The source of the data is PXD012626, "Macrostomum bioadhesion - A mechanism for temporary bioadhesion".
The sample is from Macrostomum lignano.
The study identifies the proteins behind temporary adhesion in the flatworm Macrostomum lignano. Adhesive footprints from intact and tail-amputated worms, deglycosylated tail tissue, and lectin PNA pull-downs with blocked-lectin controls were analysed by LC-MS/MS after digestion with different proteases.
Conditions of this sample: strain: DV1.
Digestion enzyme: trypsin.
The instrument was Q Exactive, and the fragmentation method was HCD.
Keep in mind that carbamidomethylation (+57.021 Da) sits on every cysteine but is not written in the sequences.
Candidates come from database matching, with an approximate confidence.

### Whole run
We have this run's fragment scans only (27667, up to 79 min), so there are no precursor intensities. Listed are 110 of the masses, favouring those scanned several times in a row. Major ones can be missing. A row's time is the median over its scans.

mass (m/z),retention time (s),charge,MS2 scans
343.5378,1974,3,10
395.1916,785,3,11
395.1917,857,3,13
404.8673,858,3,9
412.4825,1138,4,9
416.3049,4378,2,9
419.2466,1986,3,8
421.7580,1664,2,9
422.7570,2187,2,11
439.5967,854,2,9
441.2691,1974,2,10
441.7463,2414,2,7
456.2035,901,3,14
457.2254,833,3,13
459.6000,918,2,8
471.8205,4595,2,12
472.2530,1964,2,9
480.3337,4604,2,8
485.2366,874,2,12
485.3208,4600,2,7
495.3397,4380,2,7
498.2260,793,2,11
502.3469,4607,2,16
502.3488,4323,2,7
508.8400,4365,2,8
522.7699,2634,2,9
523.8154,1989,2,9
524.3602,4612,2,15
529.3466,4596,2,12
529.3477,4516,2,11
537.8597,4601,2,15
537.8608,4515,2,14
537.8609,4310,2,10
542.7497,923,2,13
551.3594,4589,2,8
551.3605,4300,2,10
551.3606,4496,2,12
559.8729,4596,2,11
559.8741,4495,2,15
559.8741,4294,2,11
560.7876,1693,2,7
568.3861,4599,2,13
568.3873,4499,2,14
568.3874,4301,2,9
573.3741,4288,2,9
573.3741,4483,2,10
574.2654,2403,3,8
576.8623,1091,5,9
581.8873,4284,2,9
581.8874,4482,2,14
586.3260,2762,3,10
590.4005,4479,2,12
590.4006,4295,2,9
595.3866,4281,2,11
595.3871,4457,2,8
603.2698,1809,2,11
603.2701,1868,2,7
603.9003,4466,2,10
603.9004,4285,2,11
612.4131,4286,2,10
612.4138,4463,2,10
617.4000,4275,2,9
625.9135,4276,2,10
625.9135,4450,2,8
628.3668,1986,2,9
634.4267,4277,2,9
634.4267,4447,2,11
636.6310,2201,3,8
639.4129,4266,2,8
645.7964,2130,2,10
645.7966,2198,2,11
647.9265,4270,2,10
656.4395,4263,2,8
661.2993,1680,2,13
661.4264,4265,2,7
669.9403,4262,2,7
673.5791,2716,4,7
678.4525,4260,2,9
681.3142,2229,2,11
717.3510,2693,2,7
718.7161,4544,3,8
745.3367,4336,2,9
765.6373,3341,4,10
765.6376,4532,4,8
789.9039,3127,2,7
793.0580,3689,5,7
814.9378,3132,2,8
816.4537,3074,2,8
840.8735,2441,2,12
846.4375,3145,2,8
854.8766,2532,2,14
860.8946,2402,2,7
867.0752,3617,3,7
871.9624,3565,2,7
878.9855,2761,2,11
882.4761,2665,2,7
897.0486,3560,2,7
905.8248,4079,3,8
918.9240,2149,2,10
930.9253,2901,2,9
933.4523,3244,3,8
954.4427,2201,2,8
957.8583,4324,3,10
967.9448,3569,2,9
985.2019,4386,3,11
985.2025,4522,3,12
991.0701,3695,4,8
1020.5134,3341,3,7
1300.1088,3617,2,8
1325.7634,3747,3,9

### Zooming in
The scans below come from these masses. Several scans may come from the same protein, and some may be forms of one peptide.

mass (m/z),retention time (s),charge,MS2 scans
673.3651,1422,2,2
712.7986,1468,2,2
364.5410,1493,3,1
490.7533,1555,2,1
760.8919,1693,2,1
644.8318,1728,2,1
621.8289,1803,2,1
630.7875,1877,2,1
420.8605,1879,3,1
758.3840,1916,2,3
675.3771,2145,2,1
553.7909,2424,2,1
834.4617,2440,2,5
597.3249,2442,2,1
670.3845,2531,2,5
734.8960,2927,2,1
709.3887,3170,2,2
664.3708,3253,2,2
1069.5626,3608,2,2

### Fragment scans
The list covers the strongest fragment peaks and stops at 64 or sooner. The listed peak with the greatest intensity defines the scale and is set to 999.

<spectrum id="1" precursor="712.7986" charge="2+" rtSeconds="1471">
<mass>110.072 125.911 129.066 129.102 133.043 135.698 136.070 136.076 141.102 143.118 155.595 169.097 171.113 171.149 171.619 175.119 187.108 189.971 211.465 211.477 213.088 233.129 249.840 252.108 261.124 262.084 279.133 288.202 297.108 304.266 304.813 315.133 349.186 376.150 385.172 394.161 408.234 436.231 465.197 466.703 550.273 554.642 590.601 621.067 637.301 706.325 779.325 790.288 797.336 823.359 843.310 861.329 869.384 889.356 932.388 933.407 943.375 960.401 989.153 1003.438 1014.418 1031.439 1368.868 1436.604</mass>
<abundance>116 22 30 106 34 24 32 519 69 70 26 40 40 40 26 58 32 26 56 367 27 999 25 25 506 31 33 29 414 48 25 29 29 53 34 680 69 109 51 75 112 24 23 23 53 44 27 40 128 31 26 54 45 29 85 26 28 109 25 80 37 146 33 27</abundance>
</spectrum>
Match: no peptide assigned

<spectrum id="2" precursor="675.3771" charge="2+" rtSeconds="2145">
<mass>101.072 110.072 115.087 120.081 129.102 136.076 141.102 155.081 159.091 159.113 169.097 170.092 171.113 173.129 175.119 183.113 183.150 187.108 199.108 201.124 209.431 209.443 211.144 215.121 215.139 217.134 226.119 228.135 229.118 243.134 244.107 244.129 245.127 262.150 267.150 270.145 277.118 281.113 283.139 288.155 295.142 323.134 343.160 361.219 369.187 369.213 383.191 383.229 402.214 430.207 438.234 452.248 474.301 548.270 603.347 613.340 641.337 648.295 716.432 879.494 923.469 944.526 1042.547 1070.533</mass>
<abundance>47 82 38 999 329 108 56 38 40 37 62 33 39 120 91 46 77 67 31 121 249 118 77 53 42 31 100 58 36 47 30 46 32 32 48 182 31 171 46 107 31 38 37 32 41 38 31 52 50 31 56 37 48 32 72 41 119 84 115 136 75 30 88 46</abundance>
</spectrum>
Match: INDKYLELVSR
Probability: 90%
Source protein: JmjC domain-containing protein (A0A1I8FX82)
Annotated peaks: [(175.119, "y1+"), (262.150, "y2+"), (361.219, "y3+"), (474.301, "y4+"), (603.347, "y5+"), (716.432, "y6+"), (879.494, "y7+"), (228.135, "b2+"), (343.160, "b3+"), (245.127, "y2-NH3+"), (136.076, "immonium Y")]

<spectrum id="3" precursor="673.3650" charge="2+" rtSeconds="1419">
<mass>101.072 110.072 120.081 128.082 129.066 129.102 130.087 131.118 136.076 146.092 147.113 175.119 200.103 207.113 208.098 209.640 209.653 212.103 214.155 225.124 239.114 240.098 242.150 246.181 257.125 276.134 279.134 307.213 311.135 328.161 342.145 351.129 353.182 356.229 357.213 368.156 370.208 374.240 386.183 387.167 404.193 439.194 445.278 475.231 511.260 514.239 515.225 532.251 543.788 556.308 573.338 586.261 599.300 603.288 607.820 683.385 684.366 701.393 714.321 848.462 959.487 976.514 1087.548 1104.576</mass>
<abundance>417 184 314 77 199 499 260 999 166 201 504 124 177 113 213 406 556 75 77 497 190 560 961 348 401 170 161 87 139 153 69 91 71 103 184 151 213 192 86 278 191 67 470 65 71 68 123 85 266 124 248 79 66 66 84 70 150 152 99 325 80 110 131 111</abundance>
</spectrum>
Match: LQQQFQQAQVK
Probability: 99%
Source protein: Prefoldin subunit 6 (BOX15_Mlig032216g1, A0A267EN28)
Annotated peaks: [(147.113, "y1+"), (246.181, "y2+"), (374.240, "y3+"), (445.278, "y4+"), (573.338, "y5+"), (701.393, "y6+"), (848.462, "y7+"), (976.514, "y8+"), (1104.576, "y9+"), (242.150, "b2+"), (370.208, "b3+"), (129.102, "y1-H2O+"), (130.087, "y1-NH3+"), (356.229, "y3-H2O+"), (357.213, "y3-NH3+"), (556.308, "y5-NH3+"), (684.366, "y6-NH3+"), (959.487, "y8-NH3+"), (1087.548, "y9-NH3+"), (225.124, "b2-NH3+"), (353.182, "b3-NH3+"), (214.155, "a2+"), (328.161, "int(QQA)"), (404.193, "int(QQF)"), (475.231, "int(FQQA)"), (532.251, "int(QQQF)"), (101.072, "immonium Q"), (120.081, "immonium F")]

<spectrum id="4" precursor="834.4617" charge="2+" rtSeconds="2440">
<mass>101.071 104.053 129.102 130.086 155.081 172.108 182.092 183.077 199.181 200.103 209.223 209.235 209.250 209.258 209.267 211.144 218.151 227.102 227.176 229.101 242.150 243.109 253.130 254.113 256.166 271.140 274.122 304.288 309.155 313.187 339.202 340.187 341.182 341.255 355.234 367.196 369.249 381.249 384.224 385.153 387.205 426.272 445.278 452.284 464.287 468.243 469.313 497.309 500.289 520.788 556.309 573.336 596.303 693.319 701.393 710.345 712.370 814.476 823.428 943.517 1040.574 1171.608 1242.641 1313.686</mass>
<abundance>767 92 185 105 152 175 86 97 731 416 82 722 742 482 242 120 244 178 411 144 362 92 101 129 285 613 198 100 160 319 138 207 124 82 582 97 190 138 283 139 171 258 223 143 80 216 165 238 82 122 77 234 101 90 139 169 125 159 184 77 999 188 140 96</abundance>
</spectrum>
Match: LLQAAMPELQQNIAK
Probability: 99%
Source protein: Malate dehydrogenase (BOX15_Mlig032304g3, A0A267H613)
Annotated peaks: [(218.151, "y2+"), (445.278, "y4+"), (573.336, "y5+"), (701.393, "y6+"), (814.476, "y7+"), (943.517, "y8+"), (1040.574, "y9+"), (520.788, "y9++"), (1171.608, "y10+"), (1242.641, "y11+"), (1313.686, "y12+"), (227.176, "b2+"), (355.234, "b3+"), (426.272, "b4+"), (497.309, "b5+"), (129.102, "y1-H2O+"), (130.086, "y1-NH3+"), (556.309, "y5-NH3+"), (712.370, "y13-H2O++"), (199.181, "a2+"), (469.313, "a5+"), (271.140, "int(QAA)"), (274.122, "int(AAM)"), (313.187, "int(LQA)"), (340.187, "int(PEL)"), (384.224, "int(LQAA)"), (468.243, "int(PELQ)"), (596.303, "int(PELQQ)"), (710.345, "int(PELQQN)"), (101.071, "immonium Q"), (104.053, "immonium M")]

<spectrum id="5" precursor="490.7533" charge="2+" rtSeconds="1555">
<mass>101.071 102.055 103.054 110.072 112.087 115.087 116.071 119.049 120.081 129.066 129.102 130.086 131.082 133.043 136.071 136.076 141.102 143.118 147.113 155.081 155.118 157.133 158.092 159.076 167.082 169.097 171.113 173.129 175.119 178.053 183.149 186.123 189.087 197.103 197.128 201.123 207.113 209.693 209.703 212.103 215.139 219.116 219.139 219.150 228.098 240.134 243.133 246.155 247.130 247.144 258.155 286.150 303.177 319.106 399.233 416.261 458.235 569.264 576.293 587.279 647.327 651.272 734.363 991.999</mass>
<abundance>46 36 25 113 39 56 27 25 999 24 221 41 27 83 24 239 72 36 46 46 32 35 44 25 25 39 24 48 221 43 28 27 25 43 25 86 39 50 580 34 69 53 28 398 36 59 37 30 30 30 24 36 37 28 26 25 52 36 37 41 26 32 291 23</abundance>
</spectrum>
Match: FVSACLQR
Probability: 95%
Source protein: non-specific serine/threonine protein kinase (A0A1I8J6D0)
Annotated peaks: [(175.119, "y1+"), (303.177, "y2+"), (416.261, "y3+"), (576.293, "y4+"), (647.327, "y5+"), (734.363, "y6+"), (247.144, "b2+"), (158.092, "y1-NH3+"), (286.150, "y2-NH3+"), (399.233, "y3-NH3+"), (219.150, "a2+"), (131.082, "int(SA-CO)"), (159.076, "int(SA)"), (319.106, "int(SAC)"), (101.071, "immonium Q"), (112.087, "immonium R-NH3"), (120.081, "immonium F"), (133.043, "immonium C(cam)")]

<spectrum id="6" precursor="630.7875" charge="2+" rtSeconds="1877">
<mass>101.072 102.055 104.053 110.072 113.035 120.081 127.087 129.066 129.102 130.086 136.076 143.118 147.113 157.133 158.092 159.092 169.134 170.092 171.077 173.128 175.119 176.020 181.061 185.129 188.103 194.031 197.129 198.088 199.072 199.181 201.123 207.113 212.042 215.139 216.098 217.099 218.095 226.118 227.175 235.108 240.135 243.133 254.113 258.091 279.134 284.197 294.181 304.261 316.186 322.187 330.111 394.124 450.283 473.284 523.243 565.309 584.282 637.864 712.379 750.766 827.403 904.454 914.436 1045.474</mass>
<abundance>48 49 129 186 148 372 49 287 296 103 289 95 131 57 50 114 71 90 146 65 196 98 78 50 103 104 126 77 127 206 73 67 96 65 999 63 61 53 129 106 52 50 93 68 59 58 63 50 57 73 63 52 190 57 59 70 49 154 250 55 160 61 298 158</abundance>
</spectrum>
Match: TNMSDFDRFK
Probability: 99%
Source protein: Large ribosomal subunit protein eL14 (A0A1I8HNV9)
Annotated peaks: [(147.113, "y1+"), (294.181, "y2+"), (450.283, "y3+"), (565.309, "y4+"), (712.379, "y5+"), (827.403, "y6+"), (914.436, "y7+"), (1045.474, "y8+"), (523.243, "y8++"), (216.098, "b2+"), (129.102, "y1-H2O+"), (130.086, "y1-NH3+"), (198.088, "b2-H2O+"), (199.072, "b2-NH3+"), (330.111, "b3-NH3+"), (188.103, "a2+"), (104.053, "immonium M"), (120.081, "immonium F")]

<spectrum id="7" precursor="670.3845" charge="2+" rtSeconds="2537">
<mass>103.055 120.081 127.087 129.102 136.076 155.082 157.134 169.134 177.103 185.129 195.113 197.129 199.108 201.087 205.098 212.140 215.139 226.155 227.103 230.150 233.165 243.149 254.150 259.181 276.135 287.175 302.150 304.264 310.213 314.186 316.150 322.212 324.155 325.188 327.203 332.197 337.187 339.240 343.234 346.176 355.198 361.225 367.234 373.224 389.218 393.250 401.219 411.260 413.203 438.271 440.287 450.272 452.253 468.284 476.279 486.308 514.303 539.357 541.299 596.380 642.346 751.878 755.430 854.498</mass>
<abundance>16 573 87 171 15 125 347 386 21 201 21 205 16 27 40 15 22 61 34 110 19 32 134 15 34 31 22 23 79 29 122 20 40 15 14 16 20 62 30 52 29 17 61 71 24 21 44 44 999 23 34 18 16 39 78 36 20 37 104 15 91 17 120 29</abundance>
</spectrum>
Match: ALFGPVITKPPEA
Probability: 99%
Source protein: Sarcoplasmic calcium-binding protein (A0A1I8J3F6)
Annotated peaks: [(316.150, "y3+"), (413.203, "y4+"), (541.299, "y5+"), (642.346, "y6+"), (755.430, "y7+"), (854.498, "y8+"), (476.279, "y9++"), (185.129, "b2+"), (332.197, "b3+"), (389.218, "b4+"), (201.087, "y2-H2O+"), (314.186, "b3-H2O+"), (157.134, "a2+"), (361.225, "a4+"), (127.087, "int(GP-CO)"), (155.082, "int(GP)"), (169.134, "int(PV-CO)"), (177.103, "int(FG-CO)"), (195.113, "int(PP)"), (197.129, "int(PV)"), (199.108, "int(PE-CO)"), (205.098, "int(FG)"), (212.140, "int(TK-H2O)"), (215.139, "int(IT)"), (226.155, "int(KP)"), (227.103, "int(PE)"), (230.150, "int(TK)"), (254.150, "int(GPV)"), (302.150, "int(FGP)"), (310.213, "int(PVI)"), (324.155, "int(PPE)"), (327.203, "int(TKP)"), (343.234, "int(ITK)"), (367.234, "int(GPVI)"), (401.219, "int(FGPV)"), (411.260, "int(PVIT)"), (440.287, "int(ITKP)"), (452.253, "int(KPPE)"), (539.357, "int(PVITK)"), (120.081, "immonium F")]

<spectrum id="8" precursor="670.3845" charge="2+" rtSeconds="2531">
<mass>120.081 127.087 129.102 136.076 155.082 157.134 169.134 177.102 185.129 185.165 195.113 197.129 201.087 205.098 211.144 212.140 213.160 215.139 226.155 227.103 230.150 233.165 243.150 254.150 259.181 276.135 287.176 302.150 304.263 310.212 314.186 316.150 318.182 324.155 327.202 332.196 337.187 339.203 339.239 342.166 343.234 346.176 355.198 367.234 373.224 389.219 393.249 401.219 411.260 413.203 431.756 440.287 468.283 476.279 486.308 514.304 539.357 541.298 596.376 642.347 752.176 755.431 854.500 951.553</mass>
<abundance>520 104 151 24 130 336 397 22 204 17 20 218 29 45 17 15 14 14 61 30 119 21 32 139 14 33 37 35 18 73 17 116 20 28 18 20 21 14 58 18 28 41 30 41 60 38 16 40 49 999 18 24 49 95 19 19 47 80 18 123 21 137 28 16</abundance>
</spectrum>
Same precursor as scan 7 and at about the same time. Shared peaks include scan 7's b4+, y3+, y4+, y5+, y6+, y7+, y8+ and y9++.
Match: ALFGPVITKPPEA
Probability: 99%
Source protein: Sarcoplasmic calcium-binding protein (A0A1I8J3F6)
Annotated peaks: [(316.150, "y3+"), (413.203, "y4+"), (541.298, "y5+"), (642.347, "y6+"), (755.431, "y7+"), (854.500, "y8+"), (951.553, "y9+"), (476.279, "y9++"), (185.129, "b2+"), (332.196, "b3+"), (389.219, "b4+"), (201.087, "y2-H2O+"), (314.186, "b3-H2O+"), (157.134, "a2+"), (127.087, "int(GP-CO)"), (155.082, "int(GP)"), (169.134, "int(PV-CO)"), (177.102, "int(FG-CO)"), (185.165, "int(VI-CO)"), (195.113, "int(PP)"), (197.129, "int(PV)"), (205.098, "int(FG)"), (212.140, "int(TK-H2O)"), (213.160, "int(VI)"), (215.139, "int(IT)"), (226.155, "int(KP)"), (227.103, "int(PE)"), (230.150, "int(TK)"), (254.150, "int(GPV)"), (302.150, "int(FGP)"), (310.212, "int(PVI)"), (318.182, "int(LFG)"), (324.155, "int(PPE)"), (327.202, "int(TKP)"), (343.234, "int(ITK)"), (367.234, "int(GPVI)"), (401.219, "int(FGPV)"), (411.260, "int(PVIT)"), (440.287, "int(ITKP)"), (539.357, "int(PVITK)"), (120.081, "immonium F")]

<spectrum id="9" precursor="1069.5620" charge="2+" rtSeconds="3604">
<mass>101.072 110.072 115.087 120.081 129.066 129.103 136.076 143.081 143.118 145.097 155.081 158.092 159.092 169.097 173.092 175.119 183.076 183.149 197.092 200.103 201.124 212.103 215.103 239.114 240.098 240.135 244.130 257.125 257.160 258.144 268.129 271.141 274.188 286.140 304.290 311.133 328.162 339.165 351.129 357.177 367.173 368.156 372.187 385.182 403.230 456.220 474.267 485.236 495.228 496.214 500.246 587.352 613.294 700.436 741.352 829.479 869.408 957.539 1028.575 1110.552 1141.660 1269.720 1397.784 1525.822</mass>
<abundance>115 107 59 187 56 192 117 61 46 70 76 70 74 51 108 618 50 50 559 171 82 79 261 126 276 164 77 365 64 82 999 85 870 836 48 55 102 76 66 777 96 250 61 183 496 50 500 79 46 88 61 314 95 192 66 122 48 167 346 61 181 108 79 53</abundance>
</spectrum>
Match: [+42.0106]-ATAAQQQQQLAQELLAEVR
Probability: 99%
Source protein: tRNA-binding domain-containing protein (A0A1I8FUQ4)
Annotated peaks: [(175.119, "y1+"), (274.188, "y2+"), (403.230, "y3+"), (474.267, "y4+"), (587.352, "y5+"), (700.436, "y6+"), (829.479, "y7+"), (957.539, "y8+"), (1028.575, "y9+"), (1141.660, "y10+"), (1269.720, "y11+"), (1397.784, "y12+"), (1525.822, "y13+"), (215.103, "b2+"), (286.140, "b3+"), (357.177, "b4+"), (485.236, "b5+"), (613.294, "b6+"), (741.352, "b7+"), (869.408, "b8+"), (1110.552, "b10+"), (158.092, "y1-NH3+"), (257.160, "y2-NH3+"), (197.092, "b2-H2O+"), (268.129, "b3-H2O+"), (339.165, "b4-H2O+"), (258.144, "a3+"), (115.087, "int(AA-CO)"), (143.081, "int(AA)"), (145.097, "int(TA-CO)"), (155.081, "int(TA-H2O)"), (173.092, "int(TA)"), (200.103, "int(AQ)"), (244.130, "int(TAA)"), (257.125, "int(QQ)"), (271.141, "int(AAQ)"), (328.162, "int(AQQ)"), (372.187, "int(TAAQ)"), (385.182, "int(QQQ)"), (456.220, "int(AQQQ)"), (101.072, "immonium Q")]

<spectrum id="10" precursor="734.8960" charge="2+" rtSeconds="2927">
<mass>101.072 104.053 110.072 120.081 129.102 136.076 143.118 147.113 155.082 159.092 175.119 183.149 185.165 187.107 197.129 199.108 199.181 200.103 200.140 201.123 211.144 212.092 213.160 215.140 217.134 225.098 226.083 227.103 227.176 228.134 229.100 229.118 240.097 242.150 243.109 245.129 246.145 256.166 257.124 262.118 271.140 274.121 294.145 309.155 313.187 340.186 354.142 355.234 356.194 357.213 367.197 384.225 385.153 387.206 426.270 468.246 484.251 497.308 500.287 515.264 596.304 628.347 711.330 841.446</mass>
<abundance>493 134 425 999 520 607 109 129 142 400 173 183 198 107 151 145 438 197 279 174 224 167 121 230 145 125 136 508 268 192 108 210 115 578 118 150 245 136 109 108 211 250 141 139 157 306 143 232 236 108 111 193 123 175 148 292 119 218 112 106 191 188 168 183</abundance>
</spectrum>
Against scan 4, this peptide measures about 199.13 Da lighter. Shared peaks include scan 4's b2+, b3+, b4+ and b5+. Moved by the same mass: scan 4's y4+ to 246.145 (y2+ here), y9+ to 841.446 (y7+ here).
Match: LLQAAMPELQQNI
Probability: 85%
Alternatives: other, probability 15%
Source protein: Malate dehydrogenase (BOX15_Mlig032304g3, A0A267H613)
Annotated peaks: [(246.145, "y2+"), (841.446, "y7+"), (227.176, "b2+"), (355.234, "b3+"), (426.270, "b4+"), (497.308, "b5+"), (628.347, "b6+"), (228.134, "y2-H2O+"), (229.118, "y2-NH3+"), (356.194, "y3-H2O+"), (484.251, "y4-H2O+"), (199.181, "a2+"), (101.072, "immonium Q"), (104.053, "immonium M")]

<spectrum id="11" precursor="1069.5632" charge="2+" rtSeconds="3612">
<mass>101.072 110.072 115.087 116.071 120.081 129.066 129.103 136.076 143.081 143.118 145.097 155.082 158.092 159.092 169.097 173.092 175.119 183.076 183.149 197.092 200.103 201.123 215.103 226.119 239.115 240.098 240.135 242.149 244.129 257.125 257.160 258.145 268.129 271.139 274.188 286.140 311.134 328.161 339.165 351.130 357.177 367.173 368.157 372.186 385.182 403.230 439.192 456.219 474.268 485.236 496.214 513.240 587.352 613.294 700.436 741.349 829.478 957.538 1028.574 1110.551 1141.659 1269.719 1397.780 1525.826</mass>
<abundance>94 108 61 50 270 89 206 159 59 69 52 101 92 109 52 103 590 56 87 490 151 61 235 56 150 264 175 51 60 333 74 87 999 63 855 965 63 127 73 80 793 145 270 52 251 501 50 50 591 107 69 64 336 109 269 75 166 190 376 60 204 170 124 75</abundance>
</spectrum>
The same precursor as scan 9 and at about the same time. The peaks in common include scan 9's y6+, y7+, y8+, y9+, y10+, y11+, y12+ and y13+.
Match: [+42.0106]-ATAAQQQQQLAQELLAEVR
Probability: 99%
Source protein: tRNA-binding domain-containing protein (A0A1I8FUQ4)
Annotated peaks: [(175.119, "y1+"), (274.188, "y2+"), (403.230, "y3+"), (474.268, "y4+"), (587.352, "y5+"), (700.436, "y6+"), (829.478, "y7+"), (957.538, "y8+"), (1028.574, "y9+"), (1141.659, "y10+"), (1269.719, "y11+"), (1397.780, "y12+"), (1525.826, "y13+"), (215.103, "b2+"), (286.140, "b3+"), (357.177, "b4+"), (485.236, "b5+"), (613.294, "b6+"), (741.349, "b7+"), (1110.551, "b10+"), (158.092, "y1-NH3+"), (257.160, "y2-NH3+"), (197.092, "b2-H2O+"), (268.129, "b3-H2O+"), (339.165, "b4-H2O+"), (258.145, "a3+"), (115.087, "int(AA-CO)"), (143.081, "int(AA)"), (145.097, "int(TA-CO)"), (155.082, "int(TA-H2O)"), (173.092, "int(TA)"), (200.103, "int(AQ)"), (226.119, "int(TAA-H2O)"), (242.149, "int(QL)"), (244.129, "int(TAA)"), (257.125, "int(QQ)"), (271.139, "int(AAQ)"), (328.161, "int(AQQ)"), (372.186, "int(TAAQ)"), (385.182, "int(QQQ)"), (456.219, "int(AQQQ)"), (513.240, "int(QQQQ)"), (101.072, "immonium Q")]

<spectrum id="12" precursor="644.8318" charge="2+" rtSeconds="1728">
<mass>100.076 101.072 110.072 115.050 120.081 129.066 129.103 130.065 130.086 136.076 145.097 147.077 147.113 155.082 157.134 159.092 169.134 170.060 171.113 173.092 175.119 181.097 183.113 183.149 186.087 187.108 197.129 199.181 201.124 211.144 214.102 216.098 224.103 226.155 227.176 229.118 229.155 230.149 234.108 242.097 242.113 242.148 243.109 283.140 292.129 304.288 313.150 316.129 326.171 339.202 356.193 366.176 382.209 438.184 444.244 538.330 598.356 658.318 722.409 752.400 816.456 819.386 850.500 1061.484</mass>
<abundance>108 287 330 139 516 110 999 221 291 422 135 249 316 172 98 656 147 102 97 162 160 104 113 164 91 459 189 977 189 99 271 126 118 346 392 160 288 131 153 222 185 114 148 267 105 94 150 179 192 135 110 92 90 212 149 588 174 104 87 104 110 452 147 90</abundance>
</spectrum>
Match: LLGGQPGQVCMK picked at isotope +1
Probability: 65%
Alternatives: other, probability 35%
Source protein: non-specific serine/threonine protein kinase (A0A1I8J6D0), if the peptide is right
Annotated peaks: [(147.113, "y1+"), (438.184, "y3+"), (819.386, "y7+"), (1061.484, "y10+"), (227.176, "b2+"), (129.103, "y1-H2O+"), (130.086, "y1-NH3+"), (199.181, "a2+"), (101.072, "immonium Q")]

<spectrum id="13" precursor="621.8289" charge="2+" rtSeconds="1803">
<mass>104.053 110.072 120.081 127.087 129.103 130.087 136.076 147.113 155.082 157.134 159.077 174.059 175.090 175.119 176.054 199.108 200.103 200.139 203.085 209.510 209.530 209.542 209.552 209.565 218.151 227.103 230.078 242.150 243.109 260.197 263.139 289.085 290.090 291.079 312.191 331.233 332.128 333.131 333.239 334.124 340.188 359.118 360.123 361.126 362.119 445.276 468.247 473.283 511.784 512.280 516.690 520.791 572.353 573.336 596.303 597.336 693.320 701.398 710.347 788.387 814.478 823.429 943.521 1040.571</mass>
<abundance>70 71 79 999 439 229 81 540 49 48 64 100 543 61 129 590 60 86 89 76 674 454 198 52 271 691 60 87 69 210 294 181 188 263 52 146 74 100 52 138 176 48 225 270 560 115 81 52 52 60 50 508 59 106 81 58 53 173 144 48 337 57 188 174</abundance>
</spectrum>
Against scan 4, the neutral mass is about 425.27 Da lighter. The peaks in common include that scan's y2+, y4+, y5+, y6+, y7+, y8+, y9+ and y9++.
Match: AMPELQQNIAK
Probability: 99%
Source protein: Malate dehydrogenase (BOX15_Mlig032304g3, A0A267H613)
Annotated peaks: [(147.113, "y1+"), (218.151, "y2+"), (331.233, "y3+"), (445.276, "y4+"), (573.336, "y5+"), (701.398, "y6+"), (814.478, "y7+"), (943.521, "y8+"), (1040.571, "y9+"), (520.791, "y9++"), (203.085, "b2+"), (129.103, "y1-H2O+"), (130.087, "y1-NH3+"), (200.139, "y2-H2O+"), (511.784, "y9-H2O++"), (512.280, "y9-NH3++"), (175.090, "a2+"), (340.188, "int(PEL)"), (468.247, "int(PELQ)"), (596.303, "int(PELQQ)"), (710.347, "int(PELQQN)"), (104.053, "immonium M")]

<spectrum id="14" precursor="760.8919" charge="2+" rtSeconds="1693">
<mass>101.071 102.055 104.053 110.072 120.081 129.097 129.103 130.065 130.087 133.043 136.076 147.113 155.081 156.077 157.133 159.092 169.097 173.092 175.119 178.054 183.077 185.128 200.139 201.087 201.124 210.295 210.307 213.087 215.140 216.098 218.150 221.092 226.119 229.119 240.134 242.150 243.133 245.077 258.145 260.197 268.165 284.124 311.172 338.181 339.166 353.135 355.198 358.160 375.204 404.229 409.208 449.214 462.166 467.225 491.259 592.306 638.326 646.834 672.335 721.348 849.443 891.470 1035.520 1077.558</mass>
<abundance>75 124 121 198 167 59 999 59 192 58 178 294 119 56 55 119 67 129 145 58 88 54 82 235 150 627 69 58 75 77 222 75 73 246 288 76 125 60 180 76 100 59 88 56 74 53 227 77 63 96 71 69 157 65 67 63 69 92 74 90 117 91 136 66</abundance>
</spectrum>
Match: LDEKWKETSWAK
Probability: 99%
Source protein: Large ribosomal subunit protein eL14 (A0A1I8HNV9)
Annotated peaks: [(147.113, "y1+"), (218.150, "y2+"), (404.229, "y3+"), (491.259, "y4+"), (592.306, "y5+"), (721.348, "y6+"), (849.443, "y7+"), (1035.520, "y8+"), (646.834, "y10++"), (229.119, "b2+"), (358.160, "b3+"), (672.335, "b5+"), (129.103, "y1-H2O+"), (130.087, "y1-NH3+"), (200.139, "y2-H2O+"), (638.326, "y10-NH3++"), (201.124, "a2+"), (102.055, "immonium E"), (159.092, "immonium W")]

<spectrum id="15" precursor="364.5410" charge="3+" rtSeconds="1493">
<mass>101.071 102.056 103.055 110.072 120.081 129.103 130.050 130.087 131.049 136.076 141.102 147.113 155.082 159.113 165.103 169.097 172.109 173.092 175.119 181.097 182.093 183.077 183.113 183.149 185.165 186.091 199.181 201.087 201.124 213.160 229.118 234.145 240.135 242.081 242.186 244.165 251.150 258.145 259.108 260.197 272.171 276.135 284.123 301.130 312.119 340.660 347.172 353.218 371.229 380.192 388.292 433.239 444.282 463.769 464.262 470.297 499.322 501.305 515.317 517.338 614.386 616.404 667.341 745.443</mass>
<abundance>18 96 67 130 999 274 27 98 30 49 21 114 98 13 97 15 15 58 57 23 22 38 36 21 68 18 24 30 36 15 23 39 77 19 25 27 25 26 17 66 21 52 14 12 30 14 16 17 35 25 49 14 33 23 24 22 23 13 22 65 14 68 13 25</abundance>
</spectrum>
Match: FQAEVEKLK
Probability: 99%
Source protein: Prefoldin subunit 6 (BOX15_Mlig032216g1, A0A267EN28)
Annotated peaks: [(147.113, "y1+"), (260.197, "y2+"), (388.292, "y3+"), (517.338, "y4+"), (616.404, "y5+"), (745.443, "y6+"), (276.135, "b2+"), (347.172, "b3+"), (129.103, "y1-H2O+"), (130.087, "y1-NH3+"), (242.186, "y2-H2O+"), (499.322, "y4-H2O+"), (463.769, "y8-H2O++"), (464.262, "y8-NH3++"), (259.108, "b2-NH3+"), (173.092, "int(AE-CO)"), (183.077, "int(AE-H2O)"), (201.087, "int(AE)"), (201.124, "int(EV-CO)"), (229.118, "int(EV)"), (240.135, "int(EK-H2O)"), (258.145, "int(EK)"), (353.218, "int(EKL-H2O)"), (371.229, "int(EKL)"), (470.297, "int(VEKL)"), (101.071, "immonium Q"), (102.056, "immonium E"), (120.081, "immonium F")]

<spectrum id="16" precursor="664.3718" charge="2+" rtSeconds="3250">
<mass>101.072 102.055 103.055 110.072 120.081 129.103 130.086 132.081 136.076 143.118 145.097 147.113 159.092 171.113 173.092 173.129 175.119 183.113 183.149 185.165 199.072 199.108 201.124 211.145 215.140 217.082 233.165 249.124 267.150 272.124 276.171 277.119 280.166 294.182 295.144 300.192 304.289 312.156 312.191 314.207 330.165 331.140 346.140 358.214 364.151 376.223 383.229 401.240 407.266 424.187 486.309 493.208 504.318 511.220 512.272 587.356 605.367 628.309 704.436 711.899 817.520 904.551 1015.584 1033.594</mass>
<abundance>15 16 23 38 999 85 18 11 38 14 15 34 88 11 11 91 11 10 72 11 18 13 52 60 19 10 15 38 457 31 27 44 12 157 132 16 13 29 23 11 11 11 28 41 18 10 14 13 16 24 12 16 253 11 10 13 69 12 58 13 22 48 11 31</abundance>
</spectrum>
Match: FFESIVTPIFK
Probability: 90%
Source protein: Sarcoplasmic calcium-binding protein (A0A1I8J3F6)
Annotated peaks: [(147.113, "y1+"), (294.182, "y2+"), (407.266, "y3+"), (504.318, "y4+"), (605.367, "y5+"), (704.436, "y6+"), (817.520, "y7+"), (904.551, "y8+"), (1033.594, "y9+"), (295.144, "b2+"), (424.187, "b3+"), (511.220, "b4+"), (129.103, "y1-H2O+"), (130.086, "y1-NH3+"), (276.171, "y2-H2O+"), (486.309, "y4-H2O+"), (587.356, "y5-H2O+"), (1015.584, "y9-H2O+"), (493.208, "b4-H2O+"), (267.150, "a2+"), (171.113, "int(TP-CO)"), (173.129, "int(SI-CO)"), (183.113, "int(SI-H2O)"), (183.149, "int(PI-CO)"), (199.072, "int(ES-H2O)"), (199.108, "int(TP)"), (201.124, "int(SI)"), (211.145, "int(PI)"), (217.082, "int(ES)"), (249.124, "int(FE-CO)"), (277.119, "int(FE)"), (300.192, "int(SIV)"), (312.156, "int(ESI-H2O)"), (312.191, "int(TPI)"), (314.207, "int(IVT)"), (330.165, "int(ESI)"), (346.140, "int(FES-H2O)"), (358.214, "int(PIF)"), (364.151, "int(FES)"), (401.240, "int(SIVT)"), (102.055, "immonium E"), (120.081, "immonium F")]

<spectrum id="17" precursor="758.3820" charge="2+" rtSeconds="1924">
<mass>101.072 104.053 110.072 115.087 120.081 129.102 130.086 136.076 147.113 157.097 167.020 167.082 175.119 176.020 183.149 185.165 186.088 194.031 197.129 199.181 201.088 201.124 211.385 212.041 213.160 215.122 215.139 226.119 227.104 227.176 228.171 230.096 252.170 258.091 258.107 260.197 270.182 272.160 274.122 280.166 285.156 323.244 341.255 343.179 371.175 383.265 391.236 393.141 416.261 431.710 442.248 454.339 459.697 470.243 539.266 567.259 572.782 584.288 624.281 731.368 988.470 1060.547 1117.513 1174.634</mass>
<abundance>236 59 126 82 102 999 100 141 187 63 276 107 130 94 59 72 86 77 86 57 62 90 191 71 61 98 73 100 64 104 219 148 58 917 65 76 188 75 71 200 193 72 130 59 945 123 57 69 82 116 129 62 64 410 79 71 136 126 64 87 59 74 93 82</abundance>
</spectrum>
Match: VGQLEQEAEDIQR picked at isotope +1
Probability: 70%
Alternatives: other, probability 30%
Source protein: JmjC domain-containing protein (A0A1I8FX82), if the peptide is right
Annotated peaks: [(175.119, "y1+"), (416.261, "y3+"), (731.368, "y6+"), (988.470, "y8+"), (1117.513, "y9+"), (157.097, "b2+"), (285.156, "b3+"), (129.102, "a2+"), (101.072, "immonium Q")]

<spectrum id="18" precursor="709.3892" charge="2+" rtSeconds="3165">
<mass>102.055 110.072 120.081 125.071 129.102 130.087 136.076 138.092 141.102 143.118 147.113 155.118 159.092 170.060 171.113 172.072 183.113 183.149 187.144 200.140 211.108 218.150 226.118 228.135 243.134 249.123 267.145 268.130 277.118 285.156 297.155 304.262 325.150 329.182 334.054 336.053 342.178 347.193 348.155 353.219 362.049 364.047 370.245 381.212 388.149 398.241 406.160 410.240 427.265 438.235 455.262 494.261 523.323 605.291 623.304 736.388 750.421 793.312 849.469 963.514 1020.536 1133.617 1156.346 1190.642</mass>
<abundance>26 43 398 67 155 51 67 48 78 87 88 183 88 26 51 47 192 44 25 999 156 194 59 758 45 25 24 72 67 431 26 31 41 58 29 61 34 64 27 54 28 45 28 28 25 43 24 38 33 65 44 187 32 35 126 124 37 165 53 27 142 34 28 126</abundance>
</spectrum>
Match: NLGLGNLIEFEAK
Probability: 99%
Source protein: Malate dehydrogenase (BOX15_Mlig032304g3, A0A267H613)
Annotated peaks: [(147.113, "y1+"), (218.150, "y2+"), (347.193, "y3+"), (494.261, "y4+"), (623.304, "y5+"), (736.388, "y6+"), (849.469, "y7+"), (963.514, "y8+"), (1020.536, "y9+"), (1133.617, "y10+"), (1190.642, "y11+"), (228.135, "b2+"), (285.156, "b3+"), (398.241, "b4+"), (455.262, "b5+"), (129.102, "y1-H2O+"), (130.087, "y1-NH3+"), (329.182, "y3-H2O+"), (605.291, "y5-H2O+"), (211.108, "b2-NH3+"), (267.145, "b3-H2O+"), (268.130, "b3-NH3+"), (381.212, "b4-NH3+"), (438.235, "b5-NH3+"), (200.140, "a2+"), (370.245, "a4+"), (427.265, "a5+"), (143.118, "int(LG-CO)"), (171.113, "int(LG)"), (172.072, "int(GN)"), (243.134, "int(IE)"), (249.123, "int(EF-CO)"), (277.118, "int(EF)"), (342.178, "int(GLGN)"), (348.155, "int(FEA)"), (388.149, "int(EFE-H2O)"), (406.160, "int(EFE)"), (102.055, "immonium E"), (120.081, "immonium F")]

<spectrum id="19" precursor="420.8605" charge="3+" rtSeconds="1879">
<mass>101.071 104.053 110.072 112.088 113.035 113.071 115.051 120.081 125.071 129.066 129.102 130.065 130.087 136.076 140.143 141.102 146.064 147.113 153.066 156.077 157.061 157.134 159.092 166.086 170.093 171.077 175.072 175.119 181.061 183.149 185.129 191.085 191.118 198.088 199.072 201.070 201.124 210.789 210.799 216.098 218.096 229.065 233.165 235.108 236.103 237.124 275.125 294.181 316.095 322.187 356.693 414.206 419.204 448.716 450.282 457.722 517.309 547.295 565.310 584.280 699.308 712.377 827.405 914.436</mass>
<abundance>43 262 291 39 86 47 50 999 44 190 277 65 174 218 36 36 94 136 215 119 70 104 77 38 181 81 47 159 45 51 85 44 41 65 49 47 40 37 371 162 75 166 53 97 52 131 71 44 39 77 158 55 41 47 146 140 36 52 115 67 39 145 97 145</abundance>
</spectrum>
Same neutral mass as scan 6, in a different charge state and at about the same time. Recurring here: scan 6's b2+, y1+, y2+, y3+, y4+, y5+, y6+ and y7+.
Match: TNMSDFDRFK
Probability: 99%
Source protein: Large ribosomal subunit protein eL14 (A0A1I8HNV9)
Annotated peaks: [(147.113, "y1+"), (294.181, "y2+"), (450.282, "y3+"), (565.310, "y4+"), (712.377, "y5+"), (356.693, "y5++"), (827.405, "y6+"), (414.206, "y6++"), (914.436, "y7+"), (457.722, "y7++"), (216.098, "b2+"), (129.102, "y1-H2O+"), (130.087, "y1-NH3+"), (547.295, "y4-H2O+"), (448.716, "y7-H2O++"), (198.088, "b2-H2O+"), (199.072, "b2-NH3+"), (419.204, "int(FDR)"), (104.053, "immonium M"), (112.088, "immonium R-NH3"), (120.081, "immonium F")]

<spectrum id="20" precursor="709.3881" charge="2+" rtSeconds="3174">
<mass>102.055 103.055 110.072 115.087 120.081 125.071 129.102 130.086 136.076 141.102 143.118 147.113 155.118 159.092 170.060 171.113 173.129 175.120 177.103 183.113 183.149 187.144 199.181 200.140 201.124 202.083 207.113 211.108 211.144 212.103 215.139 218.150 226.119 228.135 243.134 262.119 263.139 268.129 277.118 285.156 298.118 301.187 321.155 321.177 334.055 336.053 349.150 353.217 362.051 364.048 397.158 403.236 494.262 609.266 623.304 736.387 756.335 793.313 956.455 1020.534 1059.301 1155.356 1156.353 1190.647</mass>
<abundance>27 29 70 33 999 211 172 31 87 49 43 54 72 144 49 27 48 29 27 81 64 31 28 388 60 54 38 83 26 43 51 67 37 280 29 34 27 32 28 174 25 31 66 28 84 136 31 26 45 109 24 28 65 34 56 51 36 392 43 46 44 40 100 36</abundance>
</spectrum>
Same precursor as scan 18 and at about the same time. Recurring here: scan 18's b3+, y1+, y2+, y4+, y5+, y6+, y9+ and y11+.
Match: NLGLGNLIEFEAK
Probability: 99%
Source protein: Malate dehydrogenase (BOX15_Mlig032304g3, A0A267H613)
Annotated peaks: [(147.113, "y1+"), (218.150, "y2+"), (494.262, "y4+"), (623.304, "y5+"), (736.387, "y6+"), (1020.534, "y9+"), (1190.647, "y11+"), (228.135, "b2+"), (285.156, "b3+"), (129.102, "y1-H2O+"), (130.086, "y1-NH3+"), (201.124, "y2-NH3+"), (211.108, "b2-NH3+"), (268.129, "b3-NH3+"), (200.140, "a2+"), (143.118, "int(LG-CO)"), (171.113, "int(LG)"), (215.139, "int(IE-CO)"), (243.134, "int(IE)"), (277.118, "int(EF)"), (102.055, "immonium E"), (120.081, "immonium F")]

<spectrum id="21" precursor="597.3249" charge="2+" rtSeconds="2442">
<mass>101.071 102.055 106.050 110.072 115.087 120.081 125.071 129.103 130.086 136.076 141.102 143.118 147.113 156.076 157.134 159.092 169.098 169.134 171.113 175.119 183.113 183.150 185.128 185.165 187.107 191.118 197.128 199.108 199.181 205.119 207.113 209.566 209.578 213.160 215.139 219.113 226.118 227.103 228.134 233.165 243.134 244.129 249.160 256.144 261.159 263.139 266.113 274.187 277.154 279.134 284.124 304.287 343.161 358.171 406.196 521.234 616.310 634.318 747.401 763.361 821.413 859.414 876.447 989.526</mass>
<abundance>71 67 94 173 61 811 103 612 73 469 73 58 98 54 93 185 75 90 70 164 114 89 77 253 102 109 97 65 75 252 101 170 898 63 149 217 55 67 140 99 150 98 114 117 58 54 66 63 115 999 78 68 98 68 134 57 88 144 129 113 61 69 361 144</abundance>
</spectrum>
Relative to scan 2, the neutral mass is about 156.10 Da lighter. The peaks in common include that scan's b2+ and b3+. Moved by the same mass: scan 2's y2+ to 106.050 (y1+ here), y3+ to 205.119 (y2+ here).
Match: INDKYLELVS
Probability: 99%
Source protein: JmjC domain-containing protein (A0A1I8FX82)
Annotated peaks: [(106.050, "y1+"), (205.119, "y2+"), (228.134, "b2+"), (343.161, "b3+"), (634.318, "b5+"), (747.401, "b6+"), (876.447, "b7+"), (989.526, "b8+"), (187.107, "y2-H2O+"), (616.310, "b5-H2O+"), (859.414, "b7-NH3+"), (358.171, "int(NDK)"), (406.196, "int(YLE)"), (521.234, "int(NDKY)"), (102.055, "immonium E"), (136.076, "immonium Y")]

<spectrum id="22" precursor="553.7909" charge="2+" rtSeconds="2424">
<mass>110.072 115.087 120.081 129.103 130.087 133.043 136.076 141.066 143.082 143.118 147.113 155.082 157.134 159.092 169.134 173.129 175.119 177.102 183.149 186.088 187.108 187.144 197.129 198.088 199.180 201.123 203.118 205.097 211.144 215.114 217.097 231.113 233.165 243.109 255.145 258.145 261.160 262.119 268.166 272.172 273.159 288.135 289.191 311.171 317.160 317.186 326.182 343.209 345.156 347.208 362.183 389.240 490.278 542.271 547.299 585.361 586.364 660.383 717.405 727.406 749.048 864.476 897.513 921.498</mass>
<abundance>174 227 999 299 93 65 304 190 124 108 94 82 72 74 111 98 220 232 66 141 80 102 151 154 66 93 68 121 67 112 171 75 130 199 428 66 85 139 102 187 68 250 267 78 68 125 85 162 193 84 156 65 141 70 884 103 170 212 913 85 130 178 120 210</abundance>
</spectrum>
Match: GGAGFGLGFAPR
Probability: 99%
Source protein: E2F/DP family winged-helix DNA-binding domain-containing protein (BOX15_Mlig014863g2, A0A267E1J4)
Annotated peaks: [(175.119, "y1+"), (272.172, "y2+"), (343.209, "y3+"), (490.278, "y4+"), (547.299, "y5+"), (660.383, "y6+"), (717.405, "y7+"), (864.476, "y8+"), (921.498, "y9+"), (186.088, "b3+"), (243.109, "b4+"), (255.145, "y2-NH3+"), (326.182, "y3-NH3+"), (542.271, "b7-H2O+"), (215.114, "a4+"), (177.102, "int(GF-CO)"), (205.097, "int(GF)"), (262.119, "int(GFG)"), (120.081, "immonium F")]

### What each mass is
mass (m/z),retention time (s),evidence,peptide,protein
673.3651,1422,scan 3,LQQQFQQAQVK,Prefoldin subunit 6 (A0A267EN28)
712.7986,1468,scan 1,unknown,-
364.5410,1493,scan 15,FQAEVEKLK,Prefoldin subunit 6 (A0A267EN28)
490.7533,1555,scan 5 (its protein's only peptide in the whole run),FVSACLQR,non-specific serine/threonine protein kinase (A0A1I8J6D0) (rests on one peptide)
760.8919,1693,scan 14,LDEKWKETSWAK,Large ribosomal subunit protein eL14 (A0A1I8HNV9)
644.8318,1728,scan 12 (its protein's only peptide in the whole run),LLGGQPGQVCMK picked at isotope +1 (uncertain),"non-specific serine/threonine protein kinase (A0A1I8J6D0), if the peptide is right (rests on one peptide)"
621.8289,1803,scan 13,AMPELQQNIAK,Malate dehydrogenase (A0A267H613)
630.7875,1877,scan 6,TNMSDFDRFK,Large ribosomal subunit protein eL14 (A0A1I8HNV9)
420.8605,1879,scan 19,TNMSDFDRFK,Large ribosomal subunit protein eL14 (A0A1I8HNV9)
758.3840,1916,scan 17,VGQLEQEAEDIQR picked at isotope +1 (uncertain),"JmjC domain-containing protein (A0A1I8FX82), if the peptide is right"
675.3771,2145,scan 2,INDKYLELVSR,JmjC domain-containing protein (A0A1I8FX82)
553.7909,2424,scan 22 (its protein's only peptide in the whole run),GGAGFGLGFAPR,E2F/DP family winged-helix DNA-binding domain-containing protein (A0A267E1J4) (rests on one peptide)
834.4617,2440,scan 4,LLQAAMPELQQNIAK,Malate dehydrogenase (A0A267H613)
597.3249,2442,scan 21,INDKYLELVS,JmjC domain-containing protein (A0A1I8FX82)
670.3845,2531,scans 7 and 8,ALFGPVITKPPEA,Sarcoplasmic calcium-binding protein (A0A1I8J3F6)
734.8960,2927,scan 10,LLQAAMPELQQNI,Malate dehydrogenase (A0A267H613)
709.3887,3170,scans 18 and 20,NLGLGNLIEFEAK,Malate dehydrogenase (A0A267H613)
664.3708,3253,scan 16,FFESIVTPIFK,Sarcoplasmic calcium-binding protein (A0A1I8J3F6)
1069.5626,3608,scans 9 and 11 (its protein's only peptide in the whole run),[+42.0106]-ATAAQQQQQLAQELLAEVR,tRNA-binding domain-containing protein (A0A1I8FUQ4) (rests on one peptide)

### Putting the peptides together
- Scans 2 and 21: 2 peptides of JmjC domain-containing protein (A0A1I8FX82). These scans cover residues 619-629 of its 693 residues. Scan 17 may belong here too.
- Scans 3 and 15: 2 peptides of Prefoldin subunit 6 (BOX15_Mlig032216g1, A0A267EN28). These scans cover residues 3-11 and 105-115 of its 119 residues.
- Scans 4, 10, 13, 18 and 20: 4 peptides of Malate dehydrogenase (BOX15_Mlig032304g3, A0A267H613). These scans cover residues 310-337 of its 346 residues.
- Scans 6, 14 and 19: 2 peptides of Large ribosomal subunit protein eL14 (A0A1I8HNV9). These scans cover residues 83-94 and 103-112 of its 1140 residues.
- Scans 7, 8 and 16: 2 peptides of Sarcoplasmic calcium-binding protein (A0A1I8J3F6). These scans cover residues 114-124 and 381-393 of its 394 residues.